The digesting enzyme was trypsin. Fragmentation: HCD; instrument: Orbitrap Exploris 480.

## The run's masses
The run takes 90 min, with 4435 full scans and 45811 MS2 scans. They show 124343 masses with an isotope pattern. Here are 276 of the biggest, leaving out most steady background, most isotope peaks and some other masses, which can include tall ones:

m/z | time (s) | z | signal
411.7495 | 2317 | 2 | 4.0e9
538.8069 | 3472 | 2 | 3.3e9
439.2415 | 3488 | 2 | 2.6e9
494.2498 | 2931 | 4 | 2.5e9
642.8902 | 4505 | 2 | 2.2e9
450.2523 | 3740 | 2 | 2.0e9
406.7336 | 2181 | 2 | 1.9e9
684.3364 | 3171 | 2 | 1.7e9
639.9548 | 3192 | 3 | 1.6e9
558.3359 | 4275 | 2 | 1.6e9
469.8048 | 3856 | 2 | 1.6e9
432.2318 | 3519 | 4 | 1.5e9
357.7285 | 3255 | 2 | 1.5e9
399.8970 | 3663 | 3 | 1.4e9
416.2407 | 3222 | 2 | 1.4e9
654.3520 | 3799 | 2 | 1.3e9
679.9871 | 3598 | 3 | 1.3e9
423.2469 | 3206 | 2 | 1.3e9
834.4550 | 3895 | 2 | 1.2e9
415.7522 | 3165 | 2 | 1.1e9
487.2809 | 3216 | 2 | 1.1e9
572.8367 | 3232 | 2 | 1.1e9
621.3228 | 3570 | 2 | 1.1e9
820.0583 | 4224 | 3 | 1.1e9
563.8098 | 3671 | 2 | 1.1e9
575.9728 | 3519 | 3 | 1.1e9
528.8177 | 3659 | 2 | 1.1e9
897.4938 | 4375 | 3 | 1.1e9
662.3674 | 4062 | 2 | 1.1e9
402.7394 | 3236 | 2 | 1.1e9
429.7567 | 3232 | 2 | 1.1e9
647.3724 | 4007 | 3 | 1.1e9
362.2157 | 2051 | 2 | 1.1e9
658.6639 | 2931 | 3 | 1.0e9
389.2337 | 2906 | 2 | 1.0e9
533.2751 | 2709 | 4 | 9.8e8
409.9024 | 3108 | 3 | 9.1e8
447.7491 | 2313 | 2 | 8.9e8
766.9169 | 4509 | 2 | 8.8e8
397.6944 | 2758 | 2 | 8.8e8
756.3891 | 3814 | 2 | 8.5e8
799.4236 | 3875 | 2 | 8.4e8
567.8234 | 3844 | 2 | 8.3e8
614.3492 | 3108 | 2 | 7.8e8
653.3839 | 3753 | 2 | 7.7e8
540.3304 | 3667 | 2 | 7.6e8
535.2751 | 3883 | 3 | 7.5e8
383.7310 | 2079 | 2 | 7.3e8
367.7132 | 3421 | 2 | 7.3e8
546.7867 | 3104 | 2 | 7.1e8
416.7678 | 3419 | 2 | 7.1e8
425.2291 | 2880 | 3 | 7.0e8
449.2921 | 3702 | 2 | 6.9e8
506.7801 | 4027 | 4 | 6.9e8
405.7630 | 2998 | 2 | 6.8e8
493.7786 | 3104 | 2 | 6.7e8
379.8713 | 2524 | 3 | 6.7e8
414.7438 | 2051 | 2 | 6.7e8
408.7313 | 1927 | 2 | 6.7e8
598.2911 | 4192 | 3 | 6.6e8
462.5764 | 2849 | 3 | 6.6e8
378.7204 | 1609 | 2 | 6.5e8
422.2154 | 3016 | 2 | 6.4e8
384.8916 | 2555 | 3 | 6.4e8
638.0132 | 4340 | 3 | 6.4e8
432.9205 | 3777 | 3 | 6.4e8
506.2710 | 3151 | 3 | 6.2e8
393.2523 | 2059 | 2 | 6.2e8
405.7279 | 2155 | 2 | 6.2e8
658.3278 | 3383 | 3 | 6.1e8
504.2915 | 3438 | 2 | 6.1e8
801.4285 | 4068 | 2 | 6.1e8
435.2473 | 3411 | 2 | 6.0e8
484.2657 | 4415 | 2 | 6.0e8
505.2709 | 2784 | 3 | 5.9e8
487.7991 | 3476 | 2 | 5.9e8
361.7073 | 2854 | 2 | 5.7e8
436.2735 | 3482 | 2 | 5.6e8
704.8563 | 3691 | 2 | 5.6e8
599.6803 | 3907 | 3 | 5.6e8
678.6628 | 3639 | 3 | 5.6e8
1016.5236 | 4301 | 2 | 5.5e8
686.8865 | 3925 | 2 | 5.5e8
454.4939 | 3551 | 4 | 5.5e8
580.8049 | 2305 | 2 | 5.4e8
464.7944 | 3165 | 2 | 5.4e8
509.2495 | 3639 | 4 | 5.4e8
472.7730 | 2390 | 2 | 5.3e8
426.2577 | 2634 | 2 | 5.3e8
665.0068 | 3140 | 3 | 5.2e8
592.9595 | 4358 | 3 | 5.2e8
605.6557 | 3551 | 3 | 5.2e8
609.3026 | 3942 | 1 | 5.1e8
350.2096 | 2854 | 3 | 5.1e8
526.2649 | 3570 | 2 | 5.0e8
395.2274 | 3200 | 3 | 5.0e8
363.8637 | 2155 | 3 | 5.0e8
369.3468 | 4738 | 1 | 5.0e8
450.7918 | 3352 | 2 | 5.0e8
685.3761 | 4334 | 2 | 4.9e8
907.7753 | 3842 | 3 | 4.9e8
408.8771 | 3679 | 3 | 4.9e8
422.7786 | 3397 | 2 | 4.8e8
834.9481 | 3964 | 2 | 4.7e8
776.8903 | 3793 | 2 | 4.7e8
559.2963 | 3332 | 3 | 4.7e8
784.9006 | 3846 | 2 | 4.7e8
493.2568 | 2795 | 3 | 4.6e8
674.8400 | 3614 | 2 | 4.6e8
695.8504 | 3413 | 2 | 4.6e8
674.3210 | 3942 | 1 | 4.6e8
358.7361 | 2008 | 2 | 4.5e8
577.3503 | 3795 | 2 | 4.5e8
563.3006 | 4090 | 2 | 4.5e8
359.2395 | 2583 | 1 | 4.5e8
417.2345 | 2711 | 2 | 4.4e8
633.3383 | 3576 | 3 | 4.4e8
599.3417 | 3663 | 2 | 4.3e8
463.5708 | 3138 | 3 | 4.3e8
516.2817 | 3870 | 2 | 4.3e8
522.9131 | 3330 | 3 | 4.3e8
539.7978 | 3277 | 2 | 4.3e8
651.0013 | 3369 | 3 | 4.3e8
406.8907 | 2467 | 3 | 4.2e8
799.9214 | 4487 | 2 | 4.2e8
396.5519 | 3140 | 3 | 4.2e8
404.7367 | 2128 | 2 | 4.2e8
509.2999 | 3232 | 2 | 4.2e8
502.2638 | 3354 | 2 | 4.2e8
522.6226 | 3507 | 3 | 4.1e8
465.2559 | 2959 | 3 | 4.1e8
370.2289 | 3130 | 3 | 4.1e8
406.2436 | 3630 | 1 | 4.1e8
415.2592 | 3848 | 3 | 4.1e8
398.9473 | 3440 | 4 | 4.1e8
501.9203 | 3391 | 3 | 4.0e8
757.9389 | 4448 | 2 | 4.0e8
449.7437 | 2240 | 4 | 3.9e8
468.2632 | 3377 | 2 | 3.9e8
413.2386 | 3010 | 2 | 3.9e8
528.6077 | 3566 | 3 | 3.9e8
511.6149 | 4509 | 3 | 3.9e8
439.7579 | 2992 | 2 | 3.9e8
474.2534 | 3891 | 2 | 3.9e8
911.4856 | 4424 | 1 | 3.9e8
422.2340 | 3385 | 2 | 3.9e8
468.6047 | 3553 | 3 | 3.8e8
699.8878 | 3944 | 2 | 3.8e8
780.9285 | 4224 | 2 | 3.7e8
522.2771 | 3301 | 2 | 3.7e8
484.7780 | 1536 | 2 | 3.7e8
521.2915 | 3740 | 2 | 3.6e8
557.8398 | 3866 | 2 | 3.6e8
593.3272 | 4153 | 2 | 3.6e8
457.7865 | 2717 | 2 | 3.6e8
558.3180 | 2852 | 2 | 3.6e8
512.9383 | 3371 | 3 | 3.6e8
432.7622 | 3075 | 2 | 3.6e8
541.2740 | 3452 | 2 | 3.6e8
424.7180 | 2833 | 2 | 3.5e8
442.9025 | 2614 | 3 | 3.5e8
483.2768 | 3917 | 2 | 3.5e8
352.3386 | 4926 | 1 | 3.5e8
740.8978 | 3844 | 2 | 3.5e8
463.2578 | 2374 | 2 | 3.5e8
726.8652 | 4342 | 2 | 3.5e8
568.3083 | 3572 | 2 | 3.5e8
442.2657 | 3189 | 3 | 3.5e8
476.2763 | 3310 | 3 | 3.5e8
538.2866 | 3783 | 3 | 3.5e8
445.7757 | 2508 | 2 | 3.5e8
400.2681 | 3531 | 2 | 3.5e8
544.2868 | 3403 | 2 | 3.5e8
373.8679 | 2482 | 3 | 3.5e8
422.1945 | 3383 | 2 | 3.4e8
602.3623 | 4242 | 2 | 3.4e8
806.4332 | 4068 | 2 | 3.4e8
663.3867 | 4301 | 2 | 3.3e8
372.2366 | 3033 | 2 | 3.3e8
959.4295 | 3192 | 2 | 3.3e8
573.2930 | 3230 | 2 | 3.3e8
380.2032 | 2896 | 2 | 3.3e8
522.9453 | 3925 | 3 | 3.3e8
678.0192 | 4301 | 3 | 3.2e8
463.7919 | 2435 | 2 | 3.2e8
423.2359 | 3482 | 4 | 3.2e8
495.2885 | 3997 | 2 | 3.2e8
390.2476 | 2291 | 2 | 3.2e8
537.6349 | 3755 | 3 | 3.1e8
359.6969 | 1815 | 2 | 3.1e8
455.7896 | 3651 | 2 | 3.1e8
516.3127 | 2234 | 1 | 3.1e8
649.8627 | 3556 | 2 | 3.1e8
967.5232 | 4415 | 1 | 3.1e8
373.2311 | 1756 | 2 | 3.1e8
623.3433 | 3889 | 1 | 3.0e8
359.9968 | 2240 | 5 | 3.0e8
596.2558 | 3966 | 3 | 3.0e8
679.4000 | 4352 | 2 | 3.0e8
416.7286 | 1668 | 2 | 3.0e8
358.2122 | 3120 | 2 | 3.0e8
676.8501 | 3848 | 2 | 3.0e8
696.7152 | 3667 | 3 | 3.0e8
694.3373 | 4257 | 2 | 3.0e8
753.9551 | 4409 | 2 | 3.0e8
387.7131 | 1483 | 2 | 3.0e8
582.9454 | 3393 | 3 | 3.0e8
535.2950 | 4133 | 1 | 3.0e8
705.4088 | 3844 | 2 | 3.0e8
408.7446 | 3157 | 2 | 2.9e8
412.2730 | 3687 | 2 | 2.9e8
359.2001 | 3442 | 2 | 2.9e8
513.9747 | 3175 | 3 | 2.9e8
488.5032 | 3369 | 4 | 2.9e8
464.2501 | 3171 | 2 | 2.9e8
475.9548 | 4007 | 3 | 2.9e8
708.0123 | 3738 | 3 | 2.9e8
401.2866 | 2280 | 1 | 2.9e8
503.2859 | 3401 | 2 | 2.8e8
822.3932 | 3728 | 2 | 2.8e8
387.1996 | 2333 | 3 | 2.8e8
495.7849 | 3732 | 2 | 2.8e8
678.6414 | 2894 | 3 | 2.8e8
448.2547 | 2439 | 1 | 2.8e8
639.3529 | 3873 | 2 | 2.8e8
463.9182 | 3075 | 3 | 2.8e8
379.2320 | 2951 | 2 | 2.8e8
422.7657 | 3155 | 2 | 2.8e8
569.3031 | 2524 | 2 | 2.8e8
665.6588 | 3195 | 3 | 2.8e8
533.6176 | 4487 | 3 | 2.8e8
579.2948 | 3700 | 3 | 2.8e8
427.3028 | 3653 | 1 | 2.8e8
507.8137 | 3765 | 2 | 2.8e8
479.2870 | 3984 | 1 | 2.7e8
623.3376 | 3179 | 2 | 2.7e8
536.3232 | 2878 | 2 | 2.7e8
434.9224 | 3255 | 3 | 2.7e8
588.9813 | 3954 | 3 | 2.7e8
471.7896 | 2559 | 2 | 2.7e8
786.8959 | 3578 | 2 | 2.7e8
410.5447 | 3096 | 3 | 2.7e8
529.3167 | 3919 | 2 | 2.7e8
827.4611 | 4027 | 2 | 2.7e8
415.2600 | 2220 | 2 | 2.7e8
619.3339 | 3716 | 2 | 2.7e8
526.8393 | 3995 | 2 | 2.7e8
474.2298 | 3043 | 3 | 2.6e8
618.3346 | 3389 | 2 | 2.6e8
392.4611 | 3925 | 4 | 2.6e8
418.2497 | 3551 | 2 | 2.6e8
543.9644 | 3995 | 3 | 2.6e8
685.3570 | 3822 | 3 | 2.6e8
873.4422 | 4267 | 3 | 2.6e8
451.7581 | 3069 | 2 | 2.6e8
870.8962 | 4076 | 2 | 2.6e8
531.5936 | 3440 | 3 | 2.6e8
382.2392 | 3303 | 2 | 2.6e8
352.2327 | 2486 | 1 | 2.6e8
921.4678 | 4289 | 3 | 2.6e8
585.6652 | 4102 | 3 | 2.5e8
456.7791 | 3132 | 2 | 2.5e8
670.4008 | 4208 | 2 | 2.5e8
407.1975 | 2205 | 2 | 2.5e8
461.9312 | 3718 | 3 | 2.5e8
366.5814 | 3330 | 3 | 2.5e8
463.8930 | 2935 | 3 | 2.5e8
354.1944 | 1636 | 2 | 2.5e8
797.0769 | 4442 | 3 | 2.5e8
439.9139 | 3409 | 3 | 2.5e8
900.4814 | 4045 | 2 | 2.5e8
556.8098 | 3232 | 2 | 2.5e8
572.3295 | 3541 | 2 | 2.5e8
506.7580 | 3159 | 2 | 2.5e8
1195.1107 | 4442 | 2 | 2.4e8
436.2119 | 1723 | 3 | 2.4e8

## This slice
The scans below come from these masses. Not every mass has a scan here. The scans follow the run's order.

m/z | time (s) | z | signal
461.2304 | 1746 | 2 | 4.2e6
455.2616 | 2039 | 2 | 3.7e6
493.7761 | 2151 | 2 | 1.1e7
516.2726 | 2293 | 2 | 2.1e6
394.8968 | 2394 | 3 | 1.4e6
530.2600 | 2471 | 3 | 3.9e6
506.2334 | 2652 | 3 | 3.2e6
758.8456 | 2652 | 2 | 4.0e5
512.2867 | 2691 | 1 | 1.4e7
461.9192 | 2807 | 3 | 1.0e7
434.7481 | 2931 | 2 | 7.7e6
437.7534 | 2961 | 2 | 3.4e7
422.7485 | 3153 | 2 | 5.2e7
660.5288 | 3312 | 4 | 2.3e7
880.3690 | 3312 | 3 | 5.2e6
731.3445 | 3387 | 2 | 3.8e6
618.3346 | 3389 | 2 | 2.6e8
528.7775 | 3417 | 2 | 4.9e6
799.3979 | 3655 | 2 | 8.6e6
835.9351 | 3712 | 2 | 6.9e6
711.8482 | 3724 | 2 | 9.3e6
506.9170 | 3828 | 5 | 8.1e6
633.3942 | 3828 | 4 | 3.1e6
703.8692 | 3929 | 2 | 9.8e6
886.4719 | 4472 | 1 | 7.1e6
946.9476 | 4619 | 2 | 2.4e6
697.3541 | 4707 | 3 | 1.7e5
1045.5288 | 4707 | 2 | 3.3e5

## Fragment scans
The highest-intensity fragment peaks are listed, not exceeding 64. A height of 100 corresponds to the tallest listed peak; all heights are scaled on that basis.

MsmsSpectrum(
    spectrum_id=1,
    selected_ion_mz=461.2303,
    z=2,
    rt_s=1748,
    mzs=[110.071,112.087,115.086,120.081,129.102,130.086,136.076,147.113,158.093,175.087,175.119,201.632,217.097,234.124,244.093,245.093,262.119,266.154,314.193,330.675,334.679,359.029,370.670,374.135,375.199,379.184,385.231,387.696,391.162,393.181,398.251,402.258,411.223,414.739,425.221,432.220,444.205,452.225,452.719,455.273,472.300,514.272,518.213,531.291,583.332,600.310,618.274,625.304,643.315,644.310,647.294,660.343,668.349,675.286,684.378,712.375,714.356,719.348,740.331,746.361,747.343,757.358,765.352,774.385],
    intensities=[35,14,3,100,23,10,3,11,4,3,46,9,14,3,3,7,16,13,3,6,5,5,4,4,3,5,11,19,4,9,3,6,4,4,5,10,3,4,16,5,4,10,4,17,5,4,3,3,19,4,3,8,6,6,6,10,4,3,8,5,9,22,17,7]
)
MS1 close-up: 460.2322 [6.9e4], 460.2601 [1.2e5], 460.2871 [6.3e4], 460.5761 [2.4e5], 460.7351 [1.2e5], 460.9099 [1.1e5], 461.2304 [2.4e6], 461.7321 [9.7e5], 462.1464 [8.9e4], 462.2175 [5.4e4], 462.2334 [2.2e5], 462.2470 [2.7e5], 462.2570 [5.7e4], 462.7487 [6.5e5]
What each peak is: [(175.119, "y1 +R"), (402.258, "y3 +AR"), (266.154, "y4^2 +E"), (660.343, "y5 +E"), (330.675, "y5^2"), (774.385, "y6 +N"), (387.696, "y6^2"), (262.119, "b2 +FN"), (391.162, "b3 +E"), (747.343, "b6 +EAR"), (158.093, "y1-NH3"), (314.193, "y2-NH3"), (385.231, "y3-NH3"), (514.272, "y4-NH3"), (643.315, "y5-NH3"), (757.358, "y6-NH3"), (379.184, "y6-NH3^2"), (245.093, "b2-NH3"), (374.135, "b3-NH3"), (234.124, "a2"), (719.348, "a6"), (452.225, "precursor-H2O^2"), (452.719, "precursor-NH3^2"), (244.093, "internal-NE"), (112.087, "imm. R-NH3"), (120.081, "imm. F")]
What it could be:
- FNEEARR | 99%

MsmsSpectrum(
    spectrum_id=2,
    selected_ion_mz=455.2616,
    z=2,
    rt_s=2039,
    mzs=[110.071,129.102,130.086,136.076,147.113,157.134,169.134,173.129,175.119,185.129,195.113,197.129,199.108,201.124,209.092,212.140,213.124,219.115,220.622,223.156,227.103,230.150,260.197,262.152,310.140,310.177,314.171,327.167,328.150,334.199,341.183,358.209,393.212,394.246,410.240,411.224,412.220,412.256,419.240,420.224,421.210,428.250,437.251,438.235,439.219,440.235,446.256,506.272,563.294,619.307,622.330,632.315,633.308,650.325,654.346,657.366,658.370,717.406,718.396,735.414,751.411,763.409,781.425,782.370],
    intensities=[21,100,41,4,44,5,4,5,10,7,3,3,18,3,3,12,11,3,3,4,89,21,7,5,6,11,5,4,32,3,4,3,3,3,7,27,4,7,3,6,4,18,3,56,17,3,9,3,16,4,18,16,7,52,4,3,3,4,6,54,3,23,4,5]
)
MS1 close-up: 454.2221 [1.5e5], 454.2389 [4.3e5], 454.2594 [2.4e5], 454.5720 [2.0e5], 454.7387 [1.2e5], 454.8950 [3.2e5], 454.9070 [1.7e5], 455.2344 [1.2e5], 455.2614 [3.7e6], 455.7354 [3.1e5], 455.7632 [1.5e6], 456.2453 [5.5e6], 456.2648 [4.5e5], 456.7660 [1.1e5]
What each peak is: [(147.113, "y1 +K"), (260.197, "y2 +L"), (654.346, "y6"), (419.240, "b3 +RVY"), (506.272, "b4 +S"), (563.294, "b5 +G"), (650.325, "b6 +S"), (763.409, "b7 +L"), (129.102, "y1-H2O"), (130.086, "y1-NH3"), (632.315, "b6-H2O"), (622.330, "a6"), (735.414, "a7"), (446.256, "precursor-H2O^2"), (136.076, "imm. Y")]
What it could be:
- RVYSGSLK | 99%

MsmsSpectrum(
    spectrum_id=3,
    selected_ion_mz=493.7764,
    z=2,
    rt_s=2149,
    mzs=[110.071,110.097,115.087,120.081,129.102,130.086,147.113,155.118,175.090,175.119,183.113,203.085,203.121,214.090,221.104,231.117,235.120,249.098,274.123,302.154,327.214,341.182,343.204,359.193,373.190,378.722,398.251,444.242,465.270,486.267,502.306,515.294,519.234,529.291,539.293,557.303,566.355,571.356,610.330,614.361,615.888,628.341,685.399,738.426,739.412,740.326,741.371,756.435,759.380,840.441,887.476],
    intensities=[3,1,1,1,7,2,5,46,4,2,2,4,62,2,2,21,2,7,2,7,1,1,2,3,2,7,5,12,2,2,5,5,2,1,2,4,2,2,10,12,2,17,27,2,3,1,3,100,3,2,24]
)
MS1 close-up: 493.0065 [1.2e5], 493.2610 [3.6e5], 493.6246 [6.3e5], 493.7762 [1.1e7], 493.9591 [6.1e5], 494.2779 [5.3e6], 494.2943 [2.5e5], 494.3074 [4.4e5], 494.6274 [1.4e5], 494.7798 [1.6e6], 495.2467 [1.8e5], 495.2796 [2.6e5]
What each peak is: [(147.113, "y1 +K"), (359.193, "y3 +PD"), (515.294, "y4 +R"), (614.361, "y5 +V"), (685.399, "y6 +A"), (343.204, "y6^2"), (756.435, "y7 +A"), (378.722, "y7^2"), (887.476, "y8 +M"), (444.242, "y8^2"), (231.117, "b2 +VM"), (302.154, "b3 +A"), (373.190, "b4 +A"), (840.441, "b8"), (129.102, "y1-H2O"), (130.086, "y1-NH3"), (341.182, "y3-H2O"), (738.426, "y7-H2O"), (739.412, "y7-NH3"), (203.121, "a2"), (175.090, "internal-MA-CO"), (203.085, "internal-MA"), (274.123, "internal-MAA"), (327.214, "internal-AVR"), (398.251, "internal-AAVR")]
What it could be:
- VMAAVRPDK | 99%

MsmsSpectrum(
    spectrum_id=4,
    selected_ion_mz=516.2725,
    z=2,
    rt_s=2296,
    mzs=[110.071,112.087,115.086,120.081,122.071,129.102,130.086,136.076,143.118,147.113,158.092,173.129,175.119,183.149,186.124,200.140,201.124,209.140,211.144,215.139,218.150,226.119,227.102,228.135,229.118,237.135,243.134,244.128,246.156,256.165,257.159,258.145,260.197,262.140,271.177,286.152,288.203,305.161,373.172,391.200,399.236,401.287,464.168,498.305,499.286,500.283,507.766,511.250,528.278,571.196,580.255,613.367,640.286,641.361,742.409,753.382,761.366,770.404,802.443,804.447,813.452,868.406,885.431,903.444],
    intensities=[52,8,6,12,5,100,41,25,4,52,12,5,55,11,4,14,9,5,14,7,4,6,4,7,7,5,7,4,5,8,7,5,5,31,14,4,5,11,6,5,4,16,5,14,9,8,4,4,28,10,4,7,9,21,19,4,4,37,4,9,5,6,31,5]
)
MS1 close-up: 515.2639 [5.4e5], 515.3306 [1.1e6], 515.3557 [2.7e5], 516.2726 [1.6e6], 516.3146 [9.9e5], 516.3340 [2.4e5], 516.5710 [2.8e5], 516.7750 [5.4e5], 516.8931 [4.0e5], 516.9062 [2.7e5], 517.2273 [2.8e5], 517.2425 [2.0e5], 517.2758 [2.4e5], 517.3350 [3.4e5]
What each peak is: [(147.113, "y1 +K"), (262.140, "y2 +D"), (286.152, "b2 +RE"), (399.236, "b3 +I"), (528.278, "b4 +E"), (641.361, "b5 +L"), (770.404, "b6 +E"), (885.431, "b7 +D"), (129.102, "y1-H2O"), (130.086, "y1-NH3"), (244.128, "y2-H2O"), (373.172, "y3-H2O"), (511.250, "b4-NH3"), (753.382, "b6-NH3"), (868.406, "b7-NH3"), (500.283, "a4"), (613.367, "a5"), (742.409, "a6"), (112.087, "imm. R-NH3")]
What it could be:
- REIELEDK | 99%

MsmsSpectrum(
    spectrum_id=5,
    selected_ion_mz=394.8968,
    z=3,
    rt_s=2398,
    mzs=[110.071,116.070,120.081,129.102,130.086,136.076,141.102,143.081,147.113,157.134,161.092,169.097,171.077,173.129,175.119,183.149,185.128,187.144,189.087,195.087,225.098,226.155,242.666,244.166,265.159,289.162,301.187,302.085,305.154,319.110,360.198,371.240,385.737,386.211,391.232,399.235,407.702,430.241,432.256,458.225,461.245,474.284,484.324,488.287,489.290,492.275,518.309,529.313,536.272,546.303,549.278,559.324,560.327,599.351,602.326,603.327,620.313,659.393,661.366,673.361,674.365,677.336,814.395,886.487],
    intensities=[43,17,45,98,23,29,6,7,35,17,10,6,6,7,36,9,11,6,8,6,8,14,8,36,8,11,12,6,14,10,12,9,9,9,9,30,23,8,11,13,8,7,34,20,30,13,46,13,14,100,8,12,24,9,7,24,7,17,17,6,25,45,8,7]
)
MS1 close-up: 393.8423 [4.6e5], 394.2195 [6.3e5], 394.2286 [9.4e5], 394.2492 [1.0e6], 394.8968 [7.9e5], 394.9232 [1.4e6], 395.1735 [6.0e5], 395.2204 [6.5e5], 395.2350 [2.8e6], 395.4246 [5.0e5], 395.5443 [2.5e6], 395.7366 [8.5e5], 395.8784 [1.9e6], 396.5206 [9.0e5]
What each peak is: [(175.119, "y1 +R"), (886.487, "y8"), (492.275, "y9^2 +P"), (169.097, "b4-NH3^2"), (110.071, "imm. H"), (136.076, "imm. Y")]
What it could be:
- KAPGGYHIIAR | 45%

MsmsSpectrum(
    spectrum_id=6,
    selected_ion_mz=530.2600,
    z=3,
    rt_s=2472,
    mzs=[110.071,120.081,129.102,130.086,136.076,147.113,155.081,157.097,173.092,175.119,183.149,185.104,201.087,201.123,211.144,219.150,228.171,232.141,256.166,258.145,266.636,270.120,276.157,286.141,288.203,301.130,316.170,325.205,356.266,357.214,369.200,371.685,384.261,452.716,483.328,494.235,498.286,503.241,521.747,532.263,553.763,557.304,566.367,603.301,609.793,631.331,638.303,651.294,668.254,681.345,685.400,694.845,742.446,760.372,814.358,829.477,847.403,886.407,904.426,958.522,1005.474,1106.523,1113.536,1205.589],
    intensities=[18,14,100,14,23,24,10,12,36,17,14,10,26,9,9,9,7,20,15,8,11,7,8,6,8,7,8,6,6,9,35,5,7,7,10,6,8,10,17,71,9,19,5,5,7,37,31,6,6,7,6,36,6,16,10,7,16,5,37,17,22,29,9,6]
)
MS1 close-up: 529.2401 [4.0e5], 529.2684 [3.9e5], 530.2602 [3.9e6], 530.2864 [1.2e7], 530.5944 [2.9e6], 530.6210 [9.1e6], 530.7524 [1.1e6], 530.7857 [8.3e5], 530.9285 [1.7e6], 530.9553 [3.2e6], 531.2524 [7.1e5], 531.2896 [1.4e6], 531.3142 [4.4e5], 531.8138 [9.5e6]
What each peak is: [(147.113, "y1 +K"), (276.157, "y2 +E"), (609.793, "y10^2"), (638.303, "y11^2 +G"), (694.845, "y12^2 +L"), (201.087, "b2 +AE"), (129.102, "y1-H2O"), (130.086, "y1-NH3"), (258.145, "y2-H2O"), (173.092, "a2")]
What it could be:
- AELGC(cam)SRPIAEEEK | 90%

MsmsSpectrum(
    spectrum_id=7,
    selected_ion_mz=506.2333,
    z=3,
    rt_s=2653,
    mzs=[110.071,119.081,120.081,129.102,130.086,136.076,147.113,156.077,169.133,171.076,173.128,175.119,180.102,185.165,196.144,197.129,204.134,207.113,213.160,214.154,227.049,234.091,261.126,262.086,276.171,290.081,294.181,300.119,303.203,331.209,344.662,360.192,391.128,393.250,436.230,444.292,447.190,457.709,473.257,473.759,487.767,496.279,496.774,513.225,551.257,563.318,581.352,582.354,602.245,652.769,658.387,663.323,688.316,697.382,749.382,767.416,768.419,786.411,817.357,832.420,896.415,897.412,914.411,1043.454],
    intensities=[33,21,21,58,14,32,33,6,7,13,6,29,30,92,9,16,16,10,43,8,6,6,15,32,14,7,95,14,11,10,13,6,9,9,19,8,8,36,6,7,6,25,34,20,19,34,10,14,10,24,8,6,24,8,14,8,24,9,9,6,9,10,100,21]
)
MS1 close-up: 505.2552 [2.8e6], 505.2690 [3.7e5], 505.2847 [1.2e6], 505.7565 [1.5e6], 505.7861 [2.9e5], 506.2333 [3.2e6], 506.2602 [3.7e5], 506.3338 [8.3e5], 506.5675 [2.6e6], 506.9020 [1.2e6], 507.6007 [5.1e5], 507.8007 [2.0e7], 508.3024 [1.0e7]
What each peak is: [(175.119, "y1 +R"), (436.230, "y3 +FN"), (551.257, "y4 +D"), (688.316, "y5 +H"), (344.662, "y5^2"), (817.357, "y6 +E"), (914.411, "y7 +P"), (457.709, "y7^2"), (1043.454, "y8 +E"), (602.245, "y9^2 +C(cam)"), (652.769, "y10^2 +T"), (213.160, "b2 +LV"), (513.225, "y8-H2O^2"), (185.165, "a2"), (234.091, "internal-TC(cam)-CO"), (262.086, "internal-TC(cam)"), (290.081, "internal-C(cam)E"), (391.128, "internal-TC(cam)E"), (110.071, "imm. H"), (120.081, "imm. F")]
What it could be:
- LVTC(cam)EPEHDFNR | 99%
Another precursor seems to contribute: IM(ox)ADPYVGK [z=2] - y1 147.113, y2 204.134, b2 261.126, y3 303.203, b4 447.190, y5 563.318, y7 749.382, y8 896.415

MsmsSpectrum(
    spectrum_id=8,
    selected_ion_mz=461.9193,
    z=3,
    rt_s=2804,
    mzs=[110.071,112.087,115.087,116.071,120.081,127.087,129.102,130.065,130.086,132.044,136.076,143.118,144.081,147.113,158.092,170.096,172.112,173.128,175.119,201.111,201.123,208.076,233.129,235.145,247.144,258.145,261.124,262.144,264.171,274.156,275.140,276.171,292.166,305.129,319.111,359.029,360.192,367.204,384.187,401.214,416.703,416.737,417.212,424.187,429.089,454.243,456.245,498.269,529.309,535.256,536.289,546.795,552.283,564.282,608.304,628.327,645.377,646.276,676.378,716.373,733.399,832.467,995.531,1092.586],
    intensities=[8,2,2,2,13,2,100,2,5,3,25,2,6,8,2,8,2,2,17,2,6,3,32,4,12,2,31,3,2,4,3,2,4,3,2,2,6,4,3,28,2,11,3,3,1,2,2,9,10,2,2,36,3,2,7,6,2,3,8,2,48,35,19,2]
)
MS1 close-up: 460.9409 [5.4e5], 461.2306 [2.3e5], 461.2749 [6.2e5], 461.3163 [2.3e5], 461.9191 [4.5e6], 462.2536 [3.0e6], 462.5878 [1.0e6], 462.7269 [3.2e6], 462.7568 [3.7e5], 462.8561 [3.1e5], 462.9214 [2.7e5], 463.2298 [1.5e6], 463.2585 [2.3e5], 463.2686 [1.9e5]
What each peak is: [(175.119, "y1 +R"), (401.214, "y3 +PE"), (201.111, "y3^2"), (529.309, "y4 +K"), (676.378, "y5 +F"), (733.399, "y6 +G"), (367.204, "y6^2"), (832.467, "y7 +V"), (416.737, "y7^2"), (995.531, "y8 +Y"), (498.269, "y8^2"), (1092.586, "y9 +P"), (546.795, "y9^2"), (628.327, "y10^2 +Y"), (292.166, "b2 +KY"), (552.283, "b4 +PY"), (158.092, "y1-NH3"), (384.187, "y3-NH3"), (716.373, "y6-NH3"), (274.156, "b2-H2O"), (275.140, "b2-NH3"), (535.256, "b4-NH3"), (264.171, "a2"), (456.245, "precursor-NH3^3"), (233.129, "internal-YP-CO"), (261.124, "internal-YP"), (276.171, "internal-FK"), (360.192, "internal-PYV"), (417.212, "internal-PYVG"), (424.187, "internal-YPY"), (564.282, "internal-PYVGF"), (112.087, "imm. R-NH3"), (120.081, "imm. F"), (136.076, "imm. Y")]
What it could be:
- KYPYVGFKPER | 99%

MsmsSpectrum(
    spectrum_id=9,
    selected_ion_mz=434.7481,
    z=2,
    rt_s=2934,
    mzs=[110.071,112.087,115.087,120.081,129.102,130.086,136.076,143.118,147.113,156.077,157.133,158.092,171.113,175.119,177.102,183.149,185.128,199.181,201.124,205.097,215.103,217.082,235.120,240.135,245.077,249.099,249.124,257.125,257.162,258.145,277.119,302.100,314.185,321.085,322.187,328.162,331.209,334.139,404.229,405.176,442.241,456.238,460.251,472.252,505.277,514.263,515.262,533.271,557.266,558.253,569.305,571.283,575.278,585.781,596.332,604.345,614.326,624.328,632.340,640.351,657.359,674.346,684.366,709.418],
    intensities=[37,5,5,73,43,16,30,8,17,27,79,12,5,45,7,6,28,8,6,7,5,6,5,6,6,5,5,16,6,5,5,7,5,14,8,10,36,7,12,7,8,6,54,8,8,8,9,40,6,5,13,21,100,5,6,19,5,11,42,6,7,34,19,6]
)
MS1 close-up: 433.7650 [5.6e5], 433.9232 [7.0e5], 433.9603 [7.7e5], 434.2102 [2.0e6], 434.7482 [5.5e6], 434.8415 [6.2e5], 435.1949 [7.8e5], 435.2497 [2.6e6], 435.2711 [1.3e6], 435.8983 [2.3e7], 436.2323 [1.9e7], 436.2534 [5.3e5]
What each peak is: [(156.077, "y1 +H"), (257.125, "y2 +T"), (328.162, "y3 +A"), (514.263, "y5 +SV"), (571.283, "y6 +G"), (684.366, "y7 +L"), (185.128, "b2 +AI"), (157.133, "a2"), (240.135, "internal-LGS-H2O"), (258.145, "internal-LGS"), (110.071, "imm. H")]
What it could be:
- AILGSVATH | 85%

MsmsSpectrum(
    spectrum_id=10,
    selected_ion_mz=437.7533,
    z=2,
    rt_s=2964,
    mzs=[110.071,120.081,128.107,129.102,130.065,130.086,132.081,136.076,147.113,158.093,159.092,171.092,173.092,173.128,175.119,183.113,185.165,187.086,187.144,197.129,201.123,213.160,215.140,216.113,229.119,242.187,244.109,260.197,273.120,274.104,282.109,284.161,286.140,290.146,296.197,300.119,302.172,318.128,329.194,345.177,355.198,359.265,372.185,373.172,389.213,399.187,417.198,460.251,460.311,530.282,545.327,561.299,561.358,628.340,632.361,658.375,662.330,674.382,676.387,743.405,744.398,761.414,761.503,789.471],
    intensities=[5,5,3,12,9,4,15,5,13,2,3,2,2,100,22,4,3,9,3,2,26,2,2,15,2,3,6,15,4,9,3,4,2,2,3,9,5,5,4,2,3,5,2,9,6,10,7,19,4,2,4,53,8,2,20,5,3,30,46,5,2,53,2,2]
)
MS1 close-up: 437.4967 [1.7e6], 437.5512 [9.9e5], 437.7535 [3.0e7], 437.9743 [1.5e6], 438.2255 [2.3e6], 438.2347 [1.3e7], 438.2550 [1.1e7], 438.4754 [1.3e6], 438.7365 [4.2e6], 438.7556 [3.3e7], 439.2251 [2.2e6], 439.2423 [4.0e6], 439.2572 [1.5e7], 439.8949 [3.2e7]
What each peak is: [(175.119, "y1 +R"), (290.146, "y2 +D"), (389.213, "y3 +V"), (460.251, "y4 +A"), (561.299, "y5 +T"), (674.382, "y6 +I"), (761.414, "y7 +S"), (201.123, "b2 +IS"), (158.093, "y1-NH3"), (273.120, "y2-NH3"), (372.185, "y3-NH3"), (743.405, "y7-H2O"), (183.113, "b2-H2O"), (296.197, "b3-H2O"), (173.128, "a2"), (173.092, "internal-TA"), (187.144, "internal-IT-CO"), (197.129, "internal-IT-H2O"), (215.140, "internal-IT"), (284.161, "internal-SIT-H2O"), (286.140, "internal-AVD"), (302.172, "internal-SIT")]
What it could be:
- ISITAVDR | 99%

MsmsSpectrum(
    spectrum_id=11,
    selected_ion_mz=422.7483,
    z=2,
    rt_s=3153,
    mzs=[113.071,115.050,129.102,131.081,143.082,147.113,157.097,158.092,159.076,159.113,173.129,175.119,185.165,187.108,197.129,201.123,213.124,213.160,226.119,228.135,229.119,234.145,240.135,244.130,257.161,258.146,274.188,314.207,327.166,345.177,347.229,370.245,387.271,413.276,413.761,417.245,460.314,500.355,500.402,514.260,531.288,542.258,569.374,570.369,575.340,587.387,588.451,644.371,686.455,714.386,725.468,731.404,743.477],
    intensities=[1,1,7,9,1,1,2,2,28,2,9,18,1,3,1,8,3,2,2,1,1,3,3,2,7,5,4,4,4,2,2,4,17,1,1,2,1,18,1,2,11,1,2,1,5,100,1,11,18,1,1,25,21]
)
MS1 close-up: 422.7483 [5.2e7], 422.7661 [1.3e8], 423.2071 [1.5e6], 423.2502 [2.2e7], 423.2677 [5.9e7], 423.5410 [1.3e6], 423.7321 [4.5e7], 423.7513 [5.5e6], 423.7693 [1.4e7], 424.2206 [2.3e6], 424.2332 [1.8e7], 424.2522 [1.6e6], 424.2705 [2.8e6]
What each peak is: [(175.119, "y1 +R"), (417.245, "y3 +LE"), (531.288, "y4 +N"), (644.371, "y5 +I"), (731.404, "y6 +S"), (201.123, "b2 +IS"), (314.207, "b3 +I"), (158.092, "y1-NH3"), (514.260, "y4-NH3"), (173.129, "a2")]
What it could be:
- ISINLER | 98%

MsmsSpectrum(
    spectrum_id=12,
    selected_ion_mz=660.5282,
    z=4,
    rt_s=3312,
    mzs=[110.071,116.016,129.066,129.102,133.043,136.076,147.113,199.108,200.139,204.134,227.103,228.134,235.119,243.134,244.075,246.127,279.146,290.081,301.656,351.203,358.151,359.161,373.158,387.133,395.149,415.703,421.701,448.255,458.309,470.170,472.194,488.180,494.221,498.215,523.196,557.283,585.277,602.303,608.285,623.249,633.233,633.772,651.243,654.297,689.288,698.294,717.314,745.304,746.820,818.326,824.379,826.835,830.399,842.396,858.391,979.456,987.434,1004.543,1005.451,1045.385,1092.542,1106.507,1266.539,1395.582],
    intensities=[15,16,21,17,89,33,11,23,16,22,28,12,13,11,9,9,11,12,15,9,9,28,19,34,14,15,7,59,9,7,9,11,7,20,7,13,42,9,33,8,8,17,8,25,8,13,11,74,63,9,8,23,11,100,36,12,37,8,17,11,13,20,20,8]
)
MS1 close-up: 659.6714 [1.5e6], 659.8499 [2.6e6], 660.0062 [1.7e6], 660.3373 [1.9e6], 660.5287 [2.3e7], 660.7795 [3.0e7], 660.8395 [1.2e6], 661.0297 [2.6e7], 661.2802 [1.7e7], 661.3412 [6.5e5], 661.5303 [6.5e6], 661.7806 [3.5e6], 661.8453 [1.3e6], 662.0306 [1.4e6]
What each peak is: [(147.113, "y1 +K"), (204.134, "y2 +G"), (351.203, "y3 +F"), (448.255, "y4 +P"), (608.285, "y5 +C(cam)"), (842.396, "y7 +PH"), (421.701, "y7^2"), (1005.451, "y8 +Y"), (1106.507, "y9 +T"), (1266.539, "y10 +C(cam)"), (633.772, "y10^2"), (1395.582, "y11 +E"), (698.294, "y11^2"), (746.820, "y12^2 +P"), (498.215, "y12^3"), (826.835, "y13^2 +C(cam)"), (358.151, "b3 +YGH"), (472.194, "b5 +GG"), (585.277, "b6 +L"), (745.304, "b7 +C(cam)"), (373.158, "b7^2"), (858.391, "b8 +L"), (987.434, "b9 +E"), (494.221, "b9^2"), (129.102, "y1-H2O"), (689.288, "y11-H2O^2"), (818.326, "y13-NH3^2"), (557.283, "a6"), (717.314, "a7"), (830.399, "a8"), (199.108, "internal-PE-CO"), (227.103, "internal-PE"), (228.134, "internal-GGL"), (235.119, "internal-PH"), (243.134, "internal-LE"), (290.081, "internal-EC(cam)"), (387.133, "internal-EC(cam)P"), (395.149, "internal-PHC(cam)"), (488.180, "internal-PEC(cam)T"), (651.243, "internal-PEC(cam)TY"), (110.071, "imm. H"), (133.043, "imm. C(cam)"), (136.076, "imm. Y")]
What it could be:
- YGHGGLC(cam)LEC(cam)PEC(cam)TYPHC(cam)PFGK | 99%

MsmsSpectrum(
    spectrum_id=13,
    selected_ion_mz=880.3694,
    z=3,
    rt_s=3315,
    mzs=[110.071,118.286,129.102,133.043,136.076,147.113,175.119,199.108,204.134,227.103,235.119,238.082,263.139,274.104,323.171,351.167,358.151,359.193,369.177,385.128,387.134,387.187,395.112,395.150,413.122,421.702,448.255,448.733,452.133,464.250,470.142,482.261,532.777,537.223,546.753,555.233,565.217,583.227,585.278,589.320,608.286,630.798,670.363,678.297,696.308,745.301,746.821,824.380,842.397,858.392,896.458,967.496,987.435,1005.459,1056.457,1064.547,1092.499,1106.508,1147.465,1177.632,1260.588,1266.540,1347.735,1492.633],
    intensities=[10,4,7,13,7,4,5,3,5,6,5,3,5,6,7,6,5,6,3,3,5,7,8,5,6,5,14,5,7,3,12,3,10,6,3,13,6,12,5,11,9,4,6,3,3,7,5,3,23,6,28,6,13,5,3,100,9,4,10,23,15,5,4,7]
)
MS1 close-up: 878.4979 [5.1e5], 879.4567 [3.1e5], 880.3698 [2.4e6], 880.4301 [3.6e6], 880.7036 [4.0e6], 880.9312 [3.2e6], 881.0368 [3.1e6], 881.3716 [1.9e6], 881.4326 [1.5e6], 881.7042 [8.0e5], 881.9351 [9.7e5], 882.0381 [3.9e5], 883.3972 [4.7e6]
Same neutral mass as scan 12, in a different charge state and at about the same time. Shared peaks include that scan's y4, y5, y7, y7^2, y8, y9, y10 and y12^2.
What each peak is: [(147.113, "y1 +K"), (204.134, "y2 +G"), (448.255, "y4 +PF"), (608.286, "y5 +C(cam)"), (842.397, "y7 +PH"), (421.702, "y7^2"), (1005.459, "y8 +Y"), (1106.508, "y9 +T"), (1266.540, "y10 +C(cam)"), (1492.633, "y12 +PE"), (746.821, "y12^2"), (358.151, "b3 +YGH"), (585.278, "b6 +GGL"), (745.301, "b7 +C(cam)"), (858.392, "b8 +L"), (987.435, "b9 +E"), (1147.465, "b10 +C(cam)"), (129.102, "y1-H2O"), (387.134, "internal-EC(cam)P"), (395.150, "internal-PHC(cam)"), (110.071, "imm. H"), (133.043, "imm. C(cam)"), (136.076, "imm. Y")]
What it could be:
- YGHGGLC(cam)LEC(cam)PEC(cam)TYPHC(cam)PFGK | 99%

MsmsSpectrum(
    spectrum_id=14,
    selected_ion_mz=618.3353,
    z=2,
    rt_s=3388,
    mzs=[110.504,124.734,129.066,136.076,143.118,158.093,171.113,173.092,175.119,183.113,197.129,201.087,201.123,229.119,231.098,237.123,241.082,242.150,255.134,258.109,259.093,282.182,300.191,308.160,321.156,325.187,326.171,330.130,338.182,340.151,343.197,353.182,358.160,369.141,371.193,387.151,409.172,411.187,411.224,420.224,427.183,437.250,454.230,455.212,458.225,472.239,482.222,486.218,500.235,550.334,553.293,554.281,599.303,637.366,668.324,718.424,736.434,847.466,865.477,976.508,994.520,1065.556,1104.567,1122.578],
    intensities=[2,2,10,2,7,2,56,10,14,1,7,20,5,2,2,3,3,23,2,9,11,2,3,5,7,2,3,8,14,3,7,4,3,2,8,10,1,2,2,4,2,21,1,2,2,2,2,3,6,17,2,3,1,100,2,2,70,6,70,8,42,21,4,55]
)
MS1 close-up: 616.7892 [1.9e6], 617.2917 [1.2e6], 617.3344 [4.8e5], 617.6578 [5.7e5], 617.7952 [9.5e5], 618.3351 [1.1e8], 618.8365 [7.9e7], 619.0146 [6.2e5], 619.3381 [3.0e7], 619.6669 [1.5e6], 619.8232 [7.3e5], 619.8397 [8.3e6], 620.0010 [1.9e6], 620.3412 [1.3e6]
What each peak is: [(175.119, "y1 +R"), (338.182, "y2 +Y"), (437.250, "y3 +V"), (550.334, "y4 +I"), (637.366, "y5 +S"), (736.434, "y6 +V"), (865.477, "y7 +E"), (994.520, "y8 +E"), (1065.556, "y9 +A"), (1122.578, "y10 +G"), (171.113, "b2 +LG"), (242.150, "b3 +A"), (371.193, "b4 +E"), (500.235, "b5 +E"), (599.303, "b6 +V"), (158.093, "y1-NH3"), (321.156, "y2-NH3"), (420.224, "y3-NH3"), (718.424, "y6-H2O"), (847.466, "y7-H2O"), (976.508, "y8-H2O"), (1104.567, "y10-H2O"), (353.182, "b4-H2O"), (482.222, "b5-H2O"), (668.324, "b7-H2O"), (143.118, "a2"), (343.197, "a4"), (472.239, "a5"), (129.066, "internal-GA"), (173.092, "internal-AE-CO"), (183.113, "internal-SI-H2O"), (201.087, "internal-AE"), (201.123, "internal-SI"), (229.119, "internal-EV"), (231.098, "internal-EE-CO"), (241.082, "internal-EE-H2O"), (258.109, "internal-GAE"), (259.093, "internal-EE"), (282.182, "internal-VSI-H2O"), (300.191, "internal-VSI"), (330.130, "internal-AEE"), (340.151, "internal-EEV-H2O"), (358.160, "internal-EEV"), (387.151, "internal-GAEE"), (136.076, "imm. Y")]
What it could be:
- LGAEEVSIVYR | 99%

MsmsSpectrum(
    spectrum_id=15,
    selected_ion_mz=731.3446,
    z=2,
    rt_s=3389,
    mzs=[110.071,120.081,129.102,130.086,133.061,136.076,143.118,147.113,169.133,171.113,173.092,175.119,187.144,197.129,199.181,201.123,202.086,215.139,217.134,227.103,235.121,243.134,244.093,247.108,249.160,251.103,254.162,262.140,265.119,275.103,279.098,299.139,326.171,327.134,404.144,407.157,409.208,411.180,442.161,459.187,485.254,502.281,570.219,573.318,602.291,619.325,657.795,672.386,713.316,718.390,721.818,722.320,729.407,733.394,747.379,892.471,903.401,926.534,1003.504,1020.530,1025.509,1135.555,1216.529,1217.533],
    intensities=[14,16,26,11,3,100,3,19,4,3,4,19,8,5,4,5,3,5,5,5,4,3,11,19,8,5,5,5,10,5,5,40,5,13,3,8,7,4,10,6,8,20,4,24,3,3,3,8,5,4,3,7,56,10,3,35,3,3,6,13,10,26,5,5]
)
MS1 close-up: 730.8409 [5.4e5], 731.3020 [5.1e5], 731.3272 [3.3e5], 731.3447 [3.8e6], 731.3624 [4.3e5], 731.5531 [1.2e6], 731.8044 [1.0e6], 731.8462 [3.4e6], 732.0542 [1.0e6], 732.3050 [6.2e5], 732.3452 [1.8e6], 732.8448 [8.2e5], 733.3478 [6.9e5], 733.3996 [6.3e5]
What each peak is: [(175.119, "y1 +R"), (502.281, "y4 +PMV"), (573.318, "y5 +A"), (672.386, "y6 +V"), (729.407, "y7 +G"), (892.471, "y8 +Y"), (1020.530, "y9 +Q"), (1135.555, "y10 +D"), (327.134, "b2 +YY"), (442.161, "b3 +D"), (570.219, "b4 +Q"), (485.254, "y4-NH3"), (1003.504, "y9-NH3"), (299.139, "a2"), (143.118, "internal-VA-CO"), (171.113, "internal-VA"), (244.093, "internal-DQ"), (251.103, "internal-YD-CO"), (279.098, "internal-YD"), (407.157, "internal-YDQ"), (136.076, "imm. Y")]
What it could be:
- YYDQYGVAPMVR | 99%

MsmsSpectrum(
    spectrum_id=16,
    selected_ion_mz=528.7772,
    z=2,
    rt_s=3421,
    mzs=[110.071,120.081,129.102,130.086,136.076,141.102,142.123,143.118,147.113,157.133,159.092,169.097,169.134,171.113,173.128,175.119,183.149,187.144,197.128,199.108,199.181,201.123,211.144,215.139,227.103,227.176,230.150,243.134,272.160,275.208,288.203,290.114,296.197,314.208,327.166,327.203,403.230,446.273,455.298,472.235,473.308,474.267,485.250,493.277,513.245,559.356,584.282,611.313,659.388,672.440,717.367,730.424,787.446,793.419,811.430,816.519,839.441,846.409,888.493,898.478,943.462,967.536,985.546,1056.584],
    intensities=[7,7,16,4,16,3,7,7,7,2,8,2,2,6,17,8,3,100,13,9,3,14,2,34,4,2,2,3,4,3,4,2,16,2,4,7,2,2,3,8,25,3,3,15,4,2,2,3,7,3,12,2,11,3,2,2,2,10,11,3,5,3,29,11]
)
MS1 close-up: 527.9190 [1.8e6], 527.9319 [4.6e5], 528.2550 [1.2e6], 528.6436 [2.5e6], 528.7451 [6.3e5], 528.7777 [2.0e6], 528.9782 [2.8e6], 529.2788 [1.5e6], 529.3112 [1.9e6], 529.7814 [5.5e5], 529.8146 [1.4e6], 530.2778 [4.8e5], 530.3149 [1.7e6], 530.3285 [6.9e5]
What each peak is: [(175.119, "y1 +R"), (403.230, "y3 +LD"), (474.267, "y4 +A"), (717.367, "y6 +GW"), (846.409, "y7 +E"), (943.462, "y8 +P"), (472.235, "y8^2"), (211.144, "b2 +IP"), (183.149, "a2"), (159.092, "imm. W")]
What it could be:
- IPEGWALDR | 90%
Another precursor seems to contribute: TIITVAPTGAWPTKK [z=3] - y1 147.113, b2 215.139, y2 275.208, y4 473.308, y5 659.388, y6 730.424, y7 787.446, y8 888.493, y9 985.546, y10 1056.584

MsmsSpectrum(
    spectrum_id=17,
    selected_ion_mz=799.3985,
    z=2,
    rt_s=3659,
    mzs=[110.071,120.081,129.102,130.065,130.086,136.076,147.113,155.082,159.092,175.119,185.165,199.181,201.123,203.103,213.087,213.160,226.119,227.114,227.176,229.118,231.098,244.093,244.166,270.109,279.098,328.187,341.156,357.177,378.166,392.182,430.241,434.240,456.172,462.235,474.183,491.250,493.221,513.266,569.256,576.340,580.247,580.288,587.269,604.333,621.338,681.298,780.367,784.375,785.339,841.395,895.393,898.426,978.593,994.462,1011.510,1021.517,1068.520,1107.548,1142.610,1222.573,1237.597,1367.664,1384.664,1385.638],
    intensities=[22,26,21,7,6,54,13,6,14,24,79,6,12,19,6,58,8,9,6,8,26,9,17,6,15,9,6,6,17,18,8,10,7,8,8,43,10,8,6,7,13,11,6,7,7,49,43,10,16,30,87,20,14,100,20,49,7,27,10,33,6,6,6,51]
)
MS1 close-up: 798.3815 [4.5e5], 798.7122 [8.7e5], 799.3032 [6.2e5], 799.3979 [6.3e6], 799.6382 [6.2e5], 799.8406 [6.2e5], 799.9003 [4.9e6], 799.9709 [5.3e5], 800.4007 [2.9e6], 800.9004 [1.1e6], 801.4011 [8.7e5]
What each peak is: [(175.119, "y1 +R"), (493.221, "y4 +GTC(cam)"), (580.247, "y5 +S"), (681.298, "y6 +T"), (780.367, "y7 +V"), (895.393, "y8 +D"), (994.462, "y9 +V"), (1107.548, "y10 +I"), (1222.573, "y11 +D"), (1385.638, "y12 +Y"), (213.160, "b2 +IV"), (491.250, "b4 +YD"), (604.333, "b5 +I"), (185.165, "a2"), (576.340, "a5"), (201.123, "internal-VT"), (229.118, "internal-DI"), (279.098, "internal-YD"), (328.187, "internal-DIV"), (378.166, "internal-VYD"), (392.182, "internal-YDI"), (136.076, "imm. Y")]
What it could be:
- IVYDIVDVTSGTC(cam)R | 99%

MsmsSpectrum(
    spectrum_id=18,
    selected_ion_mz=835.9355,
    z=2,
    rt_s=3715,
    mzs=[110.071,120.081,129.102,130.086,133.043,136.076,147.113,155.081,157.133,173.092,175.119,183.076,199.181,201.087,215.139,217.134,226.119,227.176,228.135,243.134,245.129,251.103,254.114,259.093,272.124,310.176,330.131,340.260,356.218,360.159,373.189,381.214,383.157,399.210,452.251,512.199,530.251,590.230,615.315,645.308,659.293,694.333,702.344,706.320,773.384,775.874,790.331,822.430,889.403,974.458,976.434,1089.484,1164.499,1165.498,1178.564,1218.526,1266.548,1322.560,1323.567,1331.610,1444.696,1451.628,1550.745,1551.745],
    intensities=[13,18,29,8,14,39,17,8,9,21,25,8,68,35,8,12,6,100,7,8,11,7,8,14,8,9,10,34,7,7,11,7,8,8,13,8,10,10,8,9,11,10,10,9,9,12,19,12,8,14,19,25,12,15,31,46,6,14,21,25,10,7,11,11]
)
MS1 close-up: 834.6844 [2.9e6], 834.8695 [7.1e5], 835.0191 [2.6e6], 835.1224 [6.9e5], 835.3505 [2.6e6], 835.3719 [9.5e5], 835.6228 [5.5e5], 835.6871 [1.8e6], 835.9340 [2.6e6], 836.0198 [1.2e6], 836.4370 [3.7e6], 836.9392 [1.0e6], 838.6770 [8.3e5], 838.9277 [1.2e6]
What each peak is: [(147.113, "y1 +K"), (310.176, "y2 +Y"), (381.214, "y3 +A"), (452.251, "y4 +A"), (615.315, "y5 +Y"), (702.344, "y6 +S"), (773.384, "y7 +A"), (974.458, "y9 +SN"), (1089.484, "y10 +D"), (1218.526, "y11 +E"), (1331.610, "y12 +I"), (1444.696, "y13 +L"), (227.176, "b2 +LL"), (340.260, "b3 +L"), (129.102, "y1-H2O"), (130.086, "y1-NH3"), (199.181, "a2"), (215.139, "internal-IE-CO"), (243.134, "internal-IE"), (251.103, "internal-SY"), (356.218, "internal-LIE"), (136.076, "imm. Y")]
What it could be:
- LLLIEDSNASYAAYK | 99%
Another precursor seems to contribute: EAAEEMLDYQGTGMSVMEMSHR [z=3] - y1 175.119, b2 201.087, b3 272.124, y3 399.210, y4 530.251, y5 659.293, y6 790.331, y7 889.403, y8 976.434, y10 1164.499, y12 1322.560

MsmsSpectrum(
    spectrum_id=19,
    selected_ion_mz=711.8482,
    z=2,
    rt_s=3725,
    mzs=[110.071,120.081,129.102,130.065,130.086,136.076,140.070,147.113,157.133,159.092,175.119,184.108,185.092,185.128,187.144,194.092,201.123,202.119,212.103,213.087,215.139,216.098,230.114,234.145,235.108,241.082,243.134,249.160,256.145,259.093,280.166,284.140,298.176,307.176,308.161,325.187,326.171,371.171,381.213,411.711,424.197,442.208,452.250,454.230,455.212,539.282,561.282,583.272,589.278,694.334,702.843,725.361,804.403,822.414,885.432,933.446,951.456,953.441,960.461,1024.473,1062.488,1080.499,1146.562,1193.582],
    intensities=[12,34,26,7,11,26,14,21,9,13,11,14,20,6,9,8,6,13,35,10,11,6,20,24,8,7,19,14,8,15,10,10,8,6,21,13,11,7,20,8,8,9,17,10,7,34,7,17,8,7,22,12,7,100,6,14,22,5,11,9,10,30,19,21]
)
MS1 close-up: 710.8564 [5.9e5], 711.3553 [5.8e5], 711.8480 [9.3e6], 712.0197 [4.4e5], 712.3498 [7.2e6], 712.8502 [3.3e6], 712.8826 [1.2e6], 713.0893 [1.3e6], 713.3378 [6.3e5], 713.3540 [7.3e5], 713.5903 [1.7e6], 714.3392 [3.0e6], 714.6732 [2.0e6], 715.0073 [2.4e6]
What each peak is: none made
What it could be: unknown

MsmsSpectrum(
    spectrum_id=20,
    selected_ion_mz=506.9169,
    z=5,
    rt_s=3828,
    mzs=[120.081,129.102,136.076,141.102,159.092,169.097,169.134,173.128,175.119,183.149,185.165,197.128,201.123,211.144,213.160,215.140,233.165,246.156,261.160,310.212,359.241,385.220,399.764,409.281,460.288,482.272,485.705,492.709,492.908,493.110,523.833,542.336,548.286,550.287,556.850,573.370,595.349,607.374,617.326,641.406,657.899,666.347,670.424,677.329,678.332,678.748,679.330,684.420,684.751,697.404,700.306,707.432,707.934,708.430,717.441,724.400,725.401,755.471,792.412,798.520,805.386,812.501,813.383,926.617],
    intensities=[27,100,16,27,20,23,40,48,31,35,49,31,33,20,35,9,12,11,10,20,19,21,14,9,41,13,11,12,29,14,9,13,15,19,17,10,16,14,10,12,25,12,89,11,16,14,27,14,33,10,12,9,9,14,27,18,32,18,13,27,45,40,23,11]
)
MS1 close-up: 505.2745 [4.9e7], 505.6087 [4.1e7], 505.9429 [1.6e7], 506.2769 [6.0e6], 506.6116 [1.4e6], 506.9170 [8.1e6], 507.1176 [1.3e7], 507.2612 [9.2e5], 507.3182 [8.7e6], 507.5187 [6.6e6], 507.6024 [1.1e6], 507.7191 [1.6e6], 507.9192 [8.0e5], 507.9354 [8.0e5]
What each peak is: [(175.119, "y1 +R"), (246.156, "y2 +A"), (359.241, "y3 +I"), (460.288, "y4 +T"), (573.370, "y5 +I"), (670.424, "y6 +P"), (798.520, "y7 +K"), (399.764, "y7^2"), (926.617, "y8 +K"), (556.850, "y9^2 +W"), (607.374, "y10^2 +T"), (657.899, "y11^2 +T"), (707.432, "y12^2 +V"), (812.501, "y14^2 +PL"), (641.406, "y17^3 +GIK"), (684.420, "y18^3 +E"), (717.441, "y19^3 +V"), (492.709, "y22^5 +PVL"), (169.097, "b2 +AP"), (141.102, "a2"), (310.212, "internal-PVL"), (409.281, "internal-PVLV"), (595.349, "internal-PVLVEG"), (159.092, "imm. W"), (492.908, "y22^5 iso1"), (493.110, "y22^5 iso2"), (684.751, "y18^3 iso1"), (707.934, "y12^2 iso1"), (708.430, "y12^2 iso2")]
What it could be:
- APVLVEGIKPLVTTWKKPITIAR | 99%

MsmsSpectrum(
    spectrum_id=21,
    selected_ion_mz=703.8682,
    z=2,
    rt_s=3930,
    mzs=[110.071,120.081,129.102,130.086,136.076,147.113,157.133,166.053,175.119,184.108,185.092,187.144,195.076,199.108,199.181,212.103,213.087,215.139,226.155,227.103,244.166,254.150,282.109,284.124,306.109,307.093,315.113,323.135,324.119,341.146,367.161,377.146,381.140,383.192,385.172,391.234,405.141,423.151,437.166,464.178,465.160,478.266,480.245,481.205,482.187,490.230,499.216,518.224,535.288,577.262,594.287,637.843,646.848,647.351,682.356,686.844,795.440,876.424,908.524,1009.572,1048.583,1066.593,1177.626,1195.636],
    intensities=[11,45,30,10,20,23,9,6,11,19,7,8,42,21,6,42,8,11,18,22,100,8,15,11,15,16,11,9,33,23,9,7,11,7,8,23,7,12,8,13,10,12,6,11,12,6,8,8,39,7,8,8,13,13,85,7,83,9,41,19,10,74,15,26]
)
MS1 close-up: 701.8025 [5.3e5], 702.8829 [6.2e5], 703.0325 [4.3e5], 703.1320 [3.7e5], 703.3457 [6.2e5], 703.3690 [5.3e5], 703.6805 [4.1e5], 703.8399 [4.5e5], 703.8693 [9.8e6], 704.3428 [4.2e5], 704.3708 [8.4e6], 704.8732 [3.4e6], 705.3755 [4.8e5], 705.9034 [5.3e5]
What each peak is: [(147.113, "y1 +K"), (244.166, "y2 +P"), (391.234, "y3 +F"), (478.266, "y4 +S"), (535.288, "y5 +G"), (682.356, "y6 +F"), (795.440, "y7 +I"), (908.524, "y8 +I"), (1009.572, "y9 +T"), (1066.593, "y10 +G"), (1195.636, "y11 +E"), (646.848, "y12^2 +P"), (212.103, "b2 +NP"), (341.146, "b3 +E"), (499.216, "b5 +GT"), (129.102, "y1-H2O"), (130.086, "y1-NH3"), (226.155, "y2-H2O"), (1048.583, "y10-H2O"), (1177.626, "y11-H2O"), (637.843, "y12-H2O^2"), (195.076, "b2-NH3"), (323.135, "b3-H2O"), (324.119, "b3-NH3"), (381.140, "b4-NH3"), (481.205, "b5-H2O"), (482.187, "b5-NH3"), (594.287, "b6-H2O"), (184.108, "a2"), (187.144, "internal-TI-CO"), (199.108, "internal-PE-CO"), (215.139, "internal-TI"), (227.103, "internal-PE"), (284.124, "internal-PEG"), (385.172, "internal-PEGT"), (120.081, "imm. F"), (647.351, "y12^2 iso1")]
What it could be:
- NPEGTIIFGSFPK | 99%

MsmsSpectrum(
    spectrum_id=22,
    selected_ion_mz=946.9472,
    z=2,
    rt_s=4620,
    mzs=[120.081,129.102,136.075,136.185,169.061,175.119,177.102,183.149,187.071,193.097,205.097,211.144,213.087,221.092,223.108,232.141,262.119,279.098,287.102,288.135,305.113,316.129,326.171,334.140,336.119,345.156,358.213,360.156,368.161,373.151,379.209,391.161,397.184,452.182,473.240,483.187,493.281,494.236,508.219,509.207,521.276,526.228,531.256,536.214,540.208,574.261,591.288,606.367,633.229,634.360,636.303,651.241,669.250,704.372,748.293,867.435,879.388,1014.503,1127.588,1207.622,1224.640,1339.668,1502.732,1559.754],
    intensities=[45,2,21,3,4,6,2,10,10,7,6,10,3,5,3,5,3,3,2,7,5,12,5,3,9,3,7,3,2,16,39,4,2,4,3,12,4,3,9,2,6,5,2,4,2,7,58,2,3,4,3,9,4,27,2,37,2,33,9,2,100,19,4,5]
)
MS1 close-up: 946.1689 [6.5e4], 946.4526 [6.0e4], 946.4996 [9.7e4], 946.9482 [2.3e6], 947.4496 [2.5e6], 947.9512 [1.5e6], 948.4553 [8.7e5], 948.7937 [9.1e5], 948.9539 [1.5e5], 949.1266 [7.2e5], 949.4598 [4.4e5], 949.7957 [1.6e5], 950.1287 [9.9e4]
What each peak is: [(175.119, "y1 +R"), (232.141, "y2 +G"), (379.209, "y3 +F"), (494.236, "y4 +D"), (591.288, "y5 +P"), (704.372, "y6 +L"), (867.435, "y7 +Y"), (1014.503, "y8 +F"), (1127.588, "y9 +L"), (1224.640, "y10 +P"), (1339.668, "y11 +D"), (1502.732, "y12 +Y"), (1559.754, "y13 +G"), (187.071, "b2 +EG"), (334.140, "b3 +F"), (391.161, "b4 +G"), (669.250, "b6 +YD"), (879.388, "b8 +PL"), (574.261, "y5-NH3"), (1207.622, "y10-NH3"), (169.061, "b2-H2O"), (316.129, "b3-H2O"), (373.151, "b4-H2O"), (536.214, "b5-H2O"), (651.241, "b6-H2O"), (748.293, "b7-H2O"), (177.102, "internal-GF-CO"), (183.149, "internal-PL-CO"), (193.097, "internal-GY-CO"), (205.097, "internal-GF"), (211.144, "internal-PL"), (213.087, "internal-DP"), (221.092, "internal-GY"), (262.119, "internal-GFG"), (279.098, "internal-YD"), (326.171, "internal-DPL"), (336.119, "internal-GYD"), (358.213, "internal-PLF"), (360.156, "internal-PDF"), (368.161, "internal-FGY"), (473.240, "internal-DPLF"), (483.187, "internal-FGYD"), (521.276, "internal-PLFY"), (634.360, "internal-PLFYL"), (120.081, "imm. F"), (136.075, "imm. Y")]
What it could be:
- EGFGYDPLFYLPDFGR | 99%

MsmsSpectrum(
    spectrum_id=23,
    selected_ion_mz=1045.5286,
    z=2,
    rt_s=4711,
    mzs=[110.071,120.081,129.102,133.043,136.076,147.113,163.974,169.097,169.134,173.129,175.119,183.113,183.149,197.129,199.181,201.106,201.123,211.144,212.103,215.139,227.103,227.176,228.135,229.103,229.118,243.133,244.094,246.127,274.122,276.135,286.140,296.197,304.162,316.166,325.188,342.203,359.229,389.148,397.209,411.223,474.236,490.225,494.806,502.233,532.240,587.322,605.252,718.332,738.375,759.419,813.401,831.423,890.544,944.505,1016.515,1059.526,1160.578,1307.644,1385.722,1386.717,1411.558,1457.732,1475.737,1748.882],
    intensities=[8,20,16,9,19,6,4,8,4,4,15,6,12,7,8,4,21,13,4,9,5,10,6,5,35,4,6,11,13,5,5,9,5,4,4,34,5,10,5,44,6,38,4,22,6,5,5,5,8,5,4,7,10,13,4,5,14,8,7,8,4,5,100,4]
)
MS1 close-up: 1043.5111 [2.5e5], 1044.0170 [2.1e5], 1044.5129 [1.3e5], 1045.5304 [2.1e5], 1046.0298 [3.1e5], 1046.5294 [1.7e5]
What each peak is: [(175.119, "y1 +R"), (304.162, "y2 +E"), (490.225, "y4 +GE"), (605.252, "y5 +D"), (718.332, "y6 +I"), (831.423, "y7 +I"), (944.505, "y8 +I"), (1059.526, "y9 +D"), (1160.578, "y10 +T"), (1307.644, "y11 +F"), (1475.737, "y13 +PA"), (738.375, "y13^2"), (229.118, "b2 +DL"), (342.203, "b3 +I"), (502.233, "b4 +C(cam)"), (1457.732, "y13-H2O"), (201.123, "a2"), (474.236, "a4"), (169.097, "internal-PA"), (183.149, "internal-IP-CO"), (199.181, "internal-LI-CO"), (211.144, "internal-IP"), (227.176, "internal-LI"), (246.127, "internal-IC(cam)-CO"), (274.122, "internal-IC(cam)"), (286.140, "internal-IDG"), (316.166, "internal-PAF"), (532.240, "internal-PAFTD"), (120.081, "imm. F"), (133.043, "imm. C(cam)")]
What it could be:
- DLIC(cam)IPAFTDIIIDGEER | 99%

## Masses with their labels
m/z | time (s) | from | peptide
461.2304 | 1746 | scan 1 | FNEEARR
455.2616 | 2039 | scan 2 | RVYSGSLK
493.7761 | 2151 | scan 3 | VMAAVRPDK
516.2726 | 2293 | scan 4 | REIELEDK
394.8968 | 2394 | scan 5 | KAPGGYHIIAR (only a guess)
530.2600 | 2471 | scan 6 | AELGC(cam)SRPIAEEEK
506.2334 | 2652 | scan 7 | LVTC(cam)EPEHDFNR
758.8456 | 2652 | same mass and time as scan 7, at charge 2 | LVTC(cam)EPEHDFNR
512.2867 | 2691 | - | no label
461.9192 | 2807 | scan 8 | KYPYVGFKPER
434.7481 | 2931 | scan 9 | AILGSVATH
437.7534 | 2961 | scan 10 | ISITAVDR
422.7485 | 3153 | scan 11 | ISINLER
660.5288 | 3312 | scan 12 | YGHGGLC(cam)LEC(cam)PEC(cam)TYPHC(cam)PFGK
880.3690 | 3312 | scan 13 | YGHGGLC(cam)LEC(cam)PEC(cam)TYPHC(cam)PFGK
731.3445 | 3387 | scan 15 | YYDQYGVAPMVR
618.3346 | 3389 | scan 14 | LGAEEVSIVYR
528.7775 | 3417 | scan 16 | IPEGWALDR
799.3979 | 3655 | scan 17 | IVYDIVDVTSGTC(cam)R
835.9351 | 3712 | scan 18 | LLLIEDSNASYAAYK
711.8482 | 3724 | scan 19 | no label
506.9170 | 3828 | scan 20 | APVLVEGIKPLVTTWKKPITIAR
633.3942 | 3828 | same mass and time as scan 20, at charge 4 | APVLVEGIKPLVTTWKKPITIAR
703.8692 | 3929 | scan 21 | NPEGTIIFGSFPK
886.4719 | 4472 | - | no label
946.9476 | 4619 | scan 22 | EGFGYDPLFYLPDFGR
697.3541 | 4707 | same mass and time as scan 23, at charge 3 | DLIC(cam)IPAFTDIIIDGEER
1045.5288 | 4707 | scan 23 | DLIC(cam)IPAFTDIIIDGEER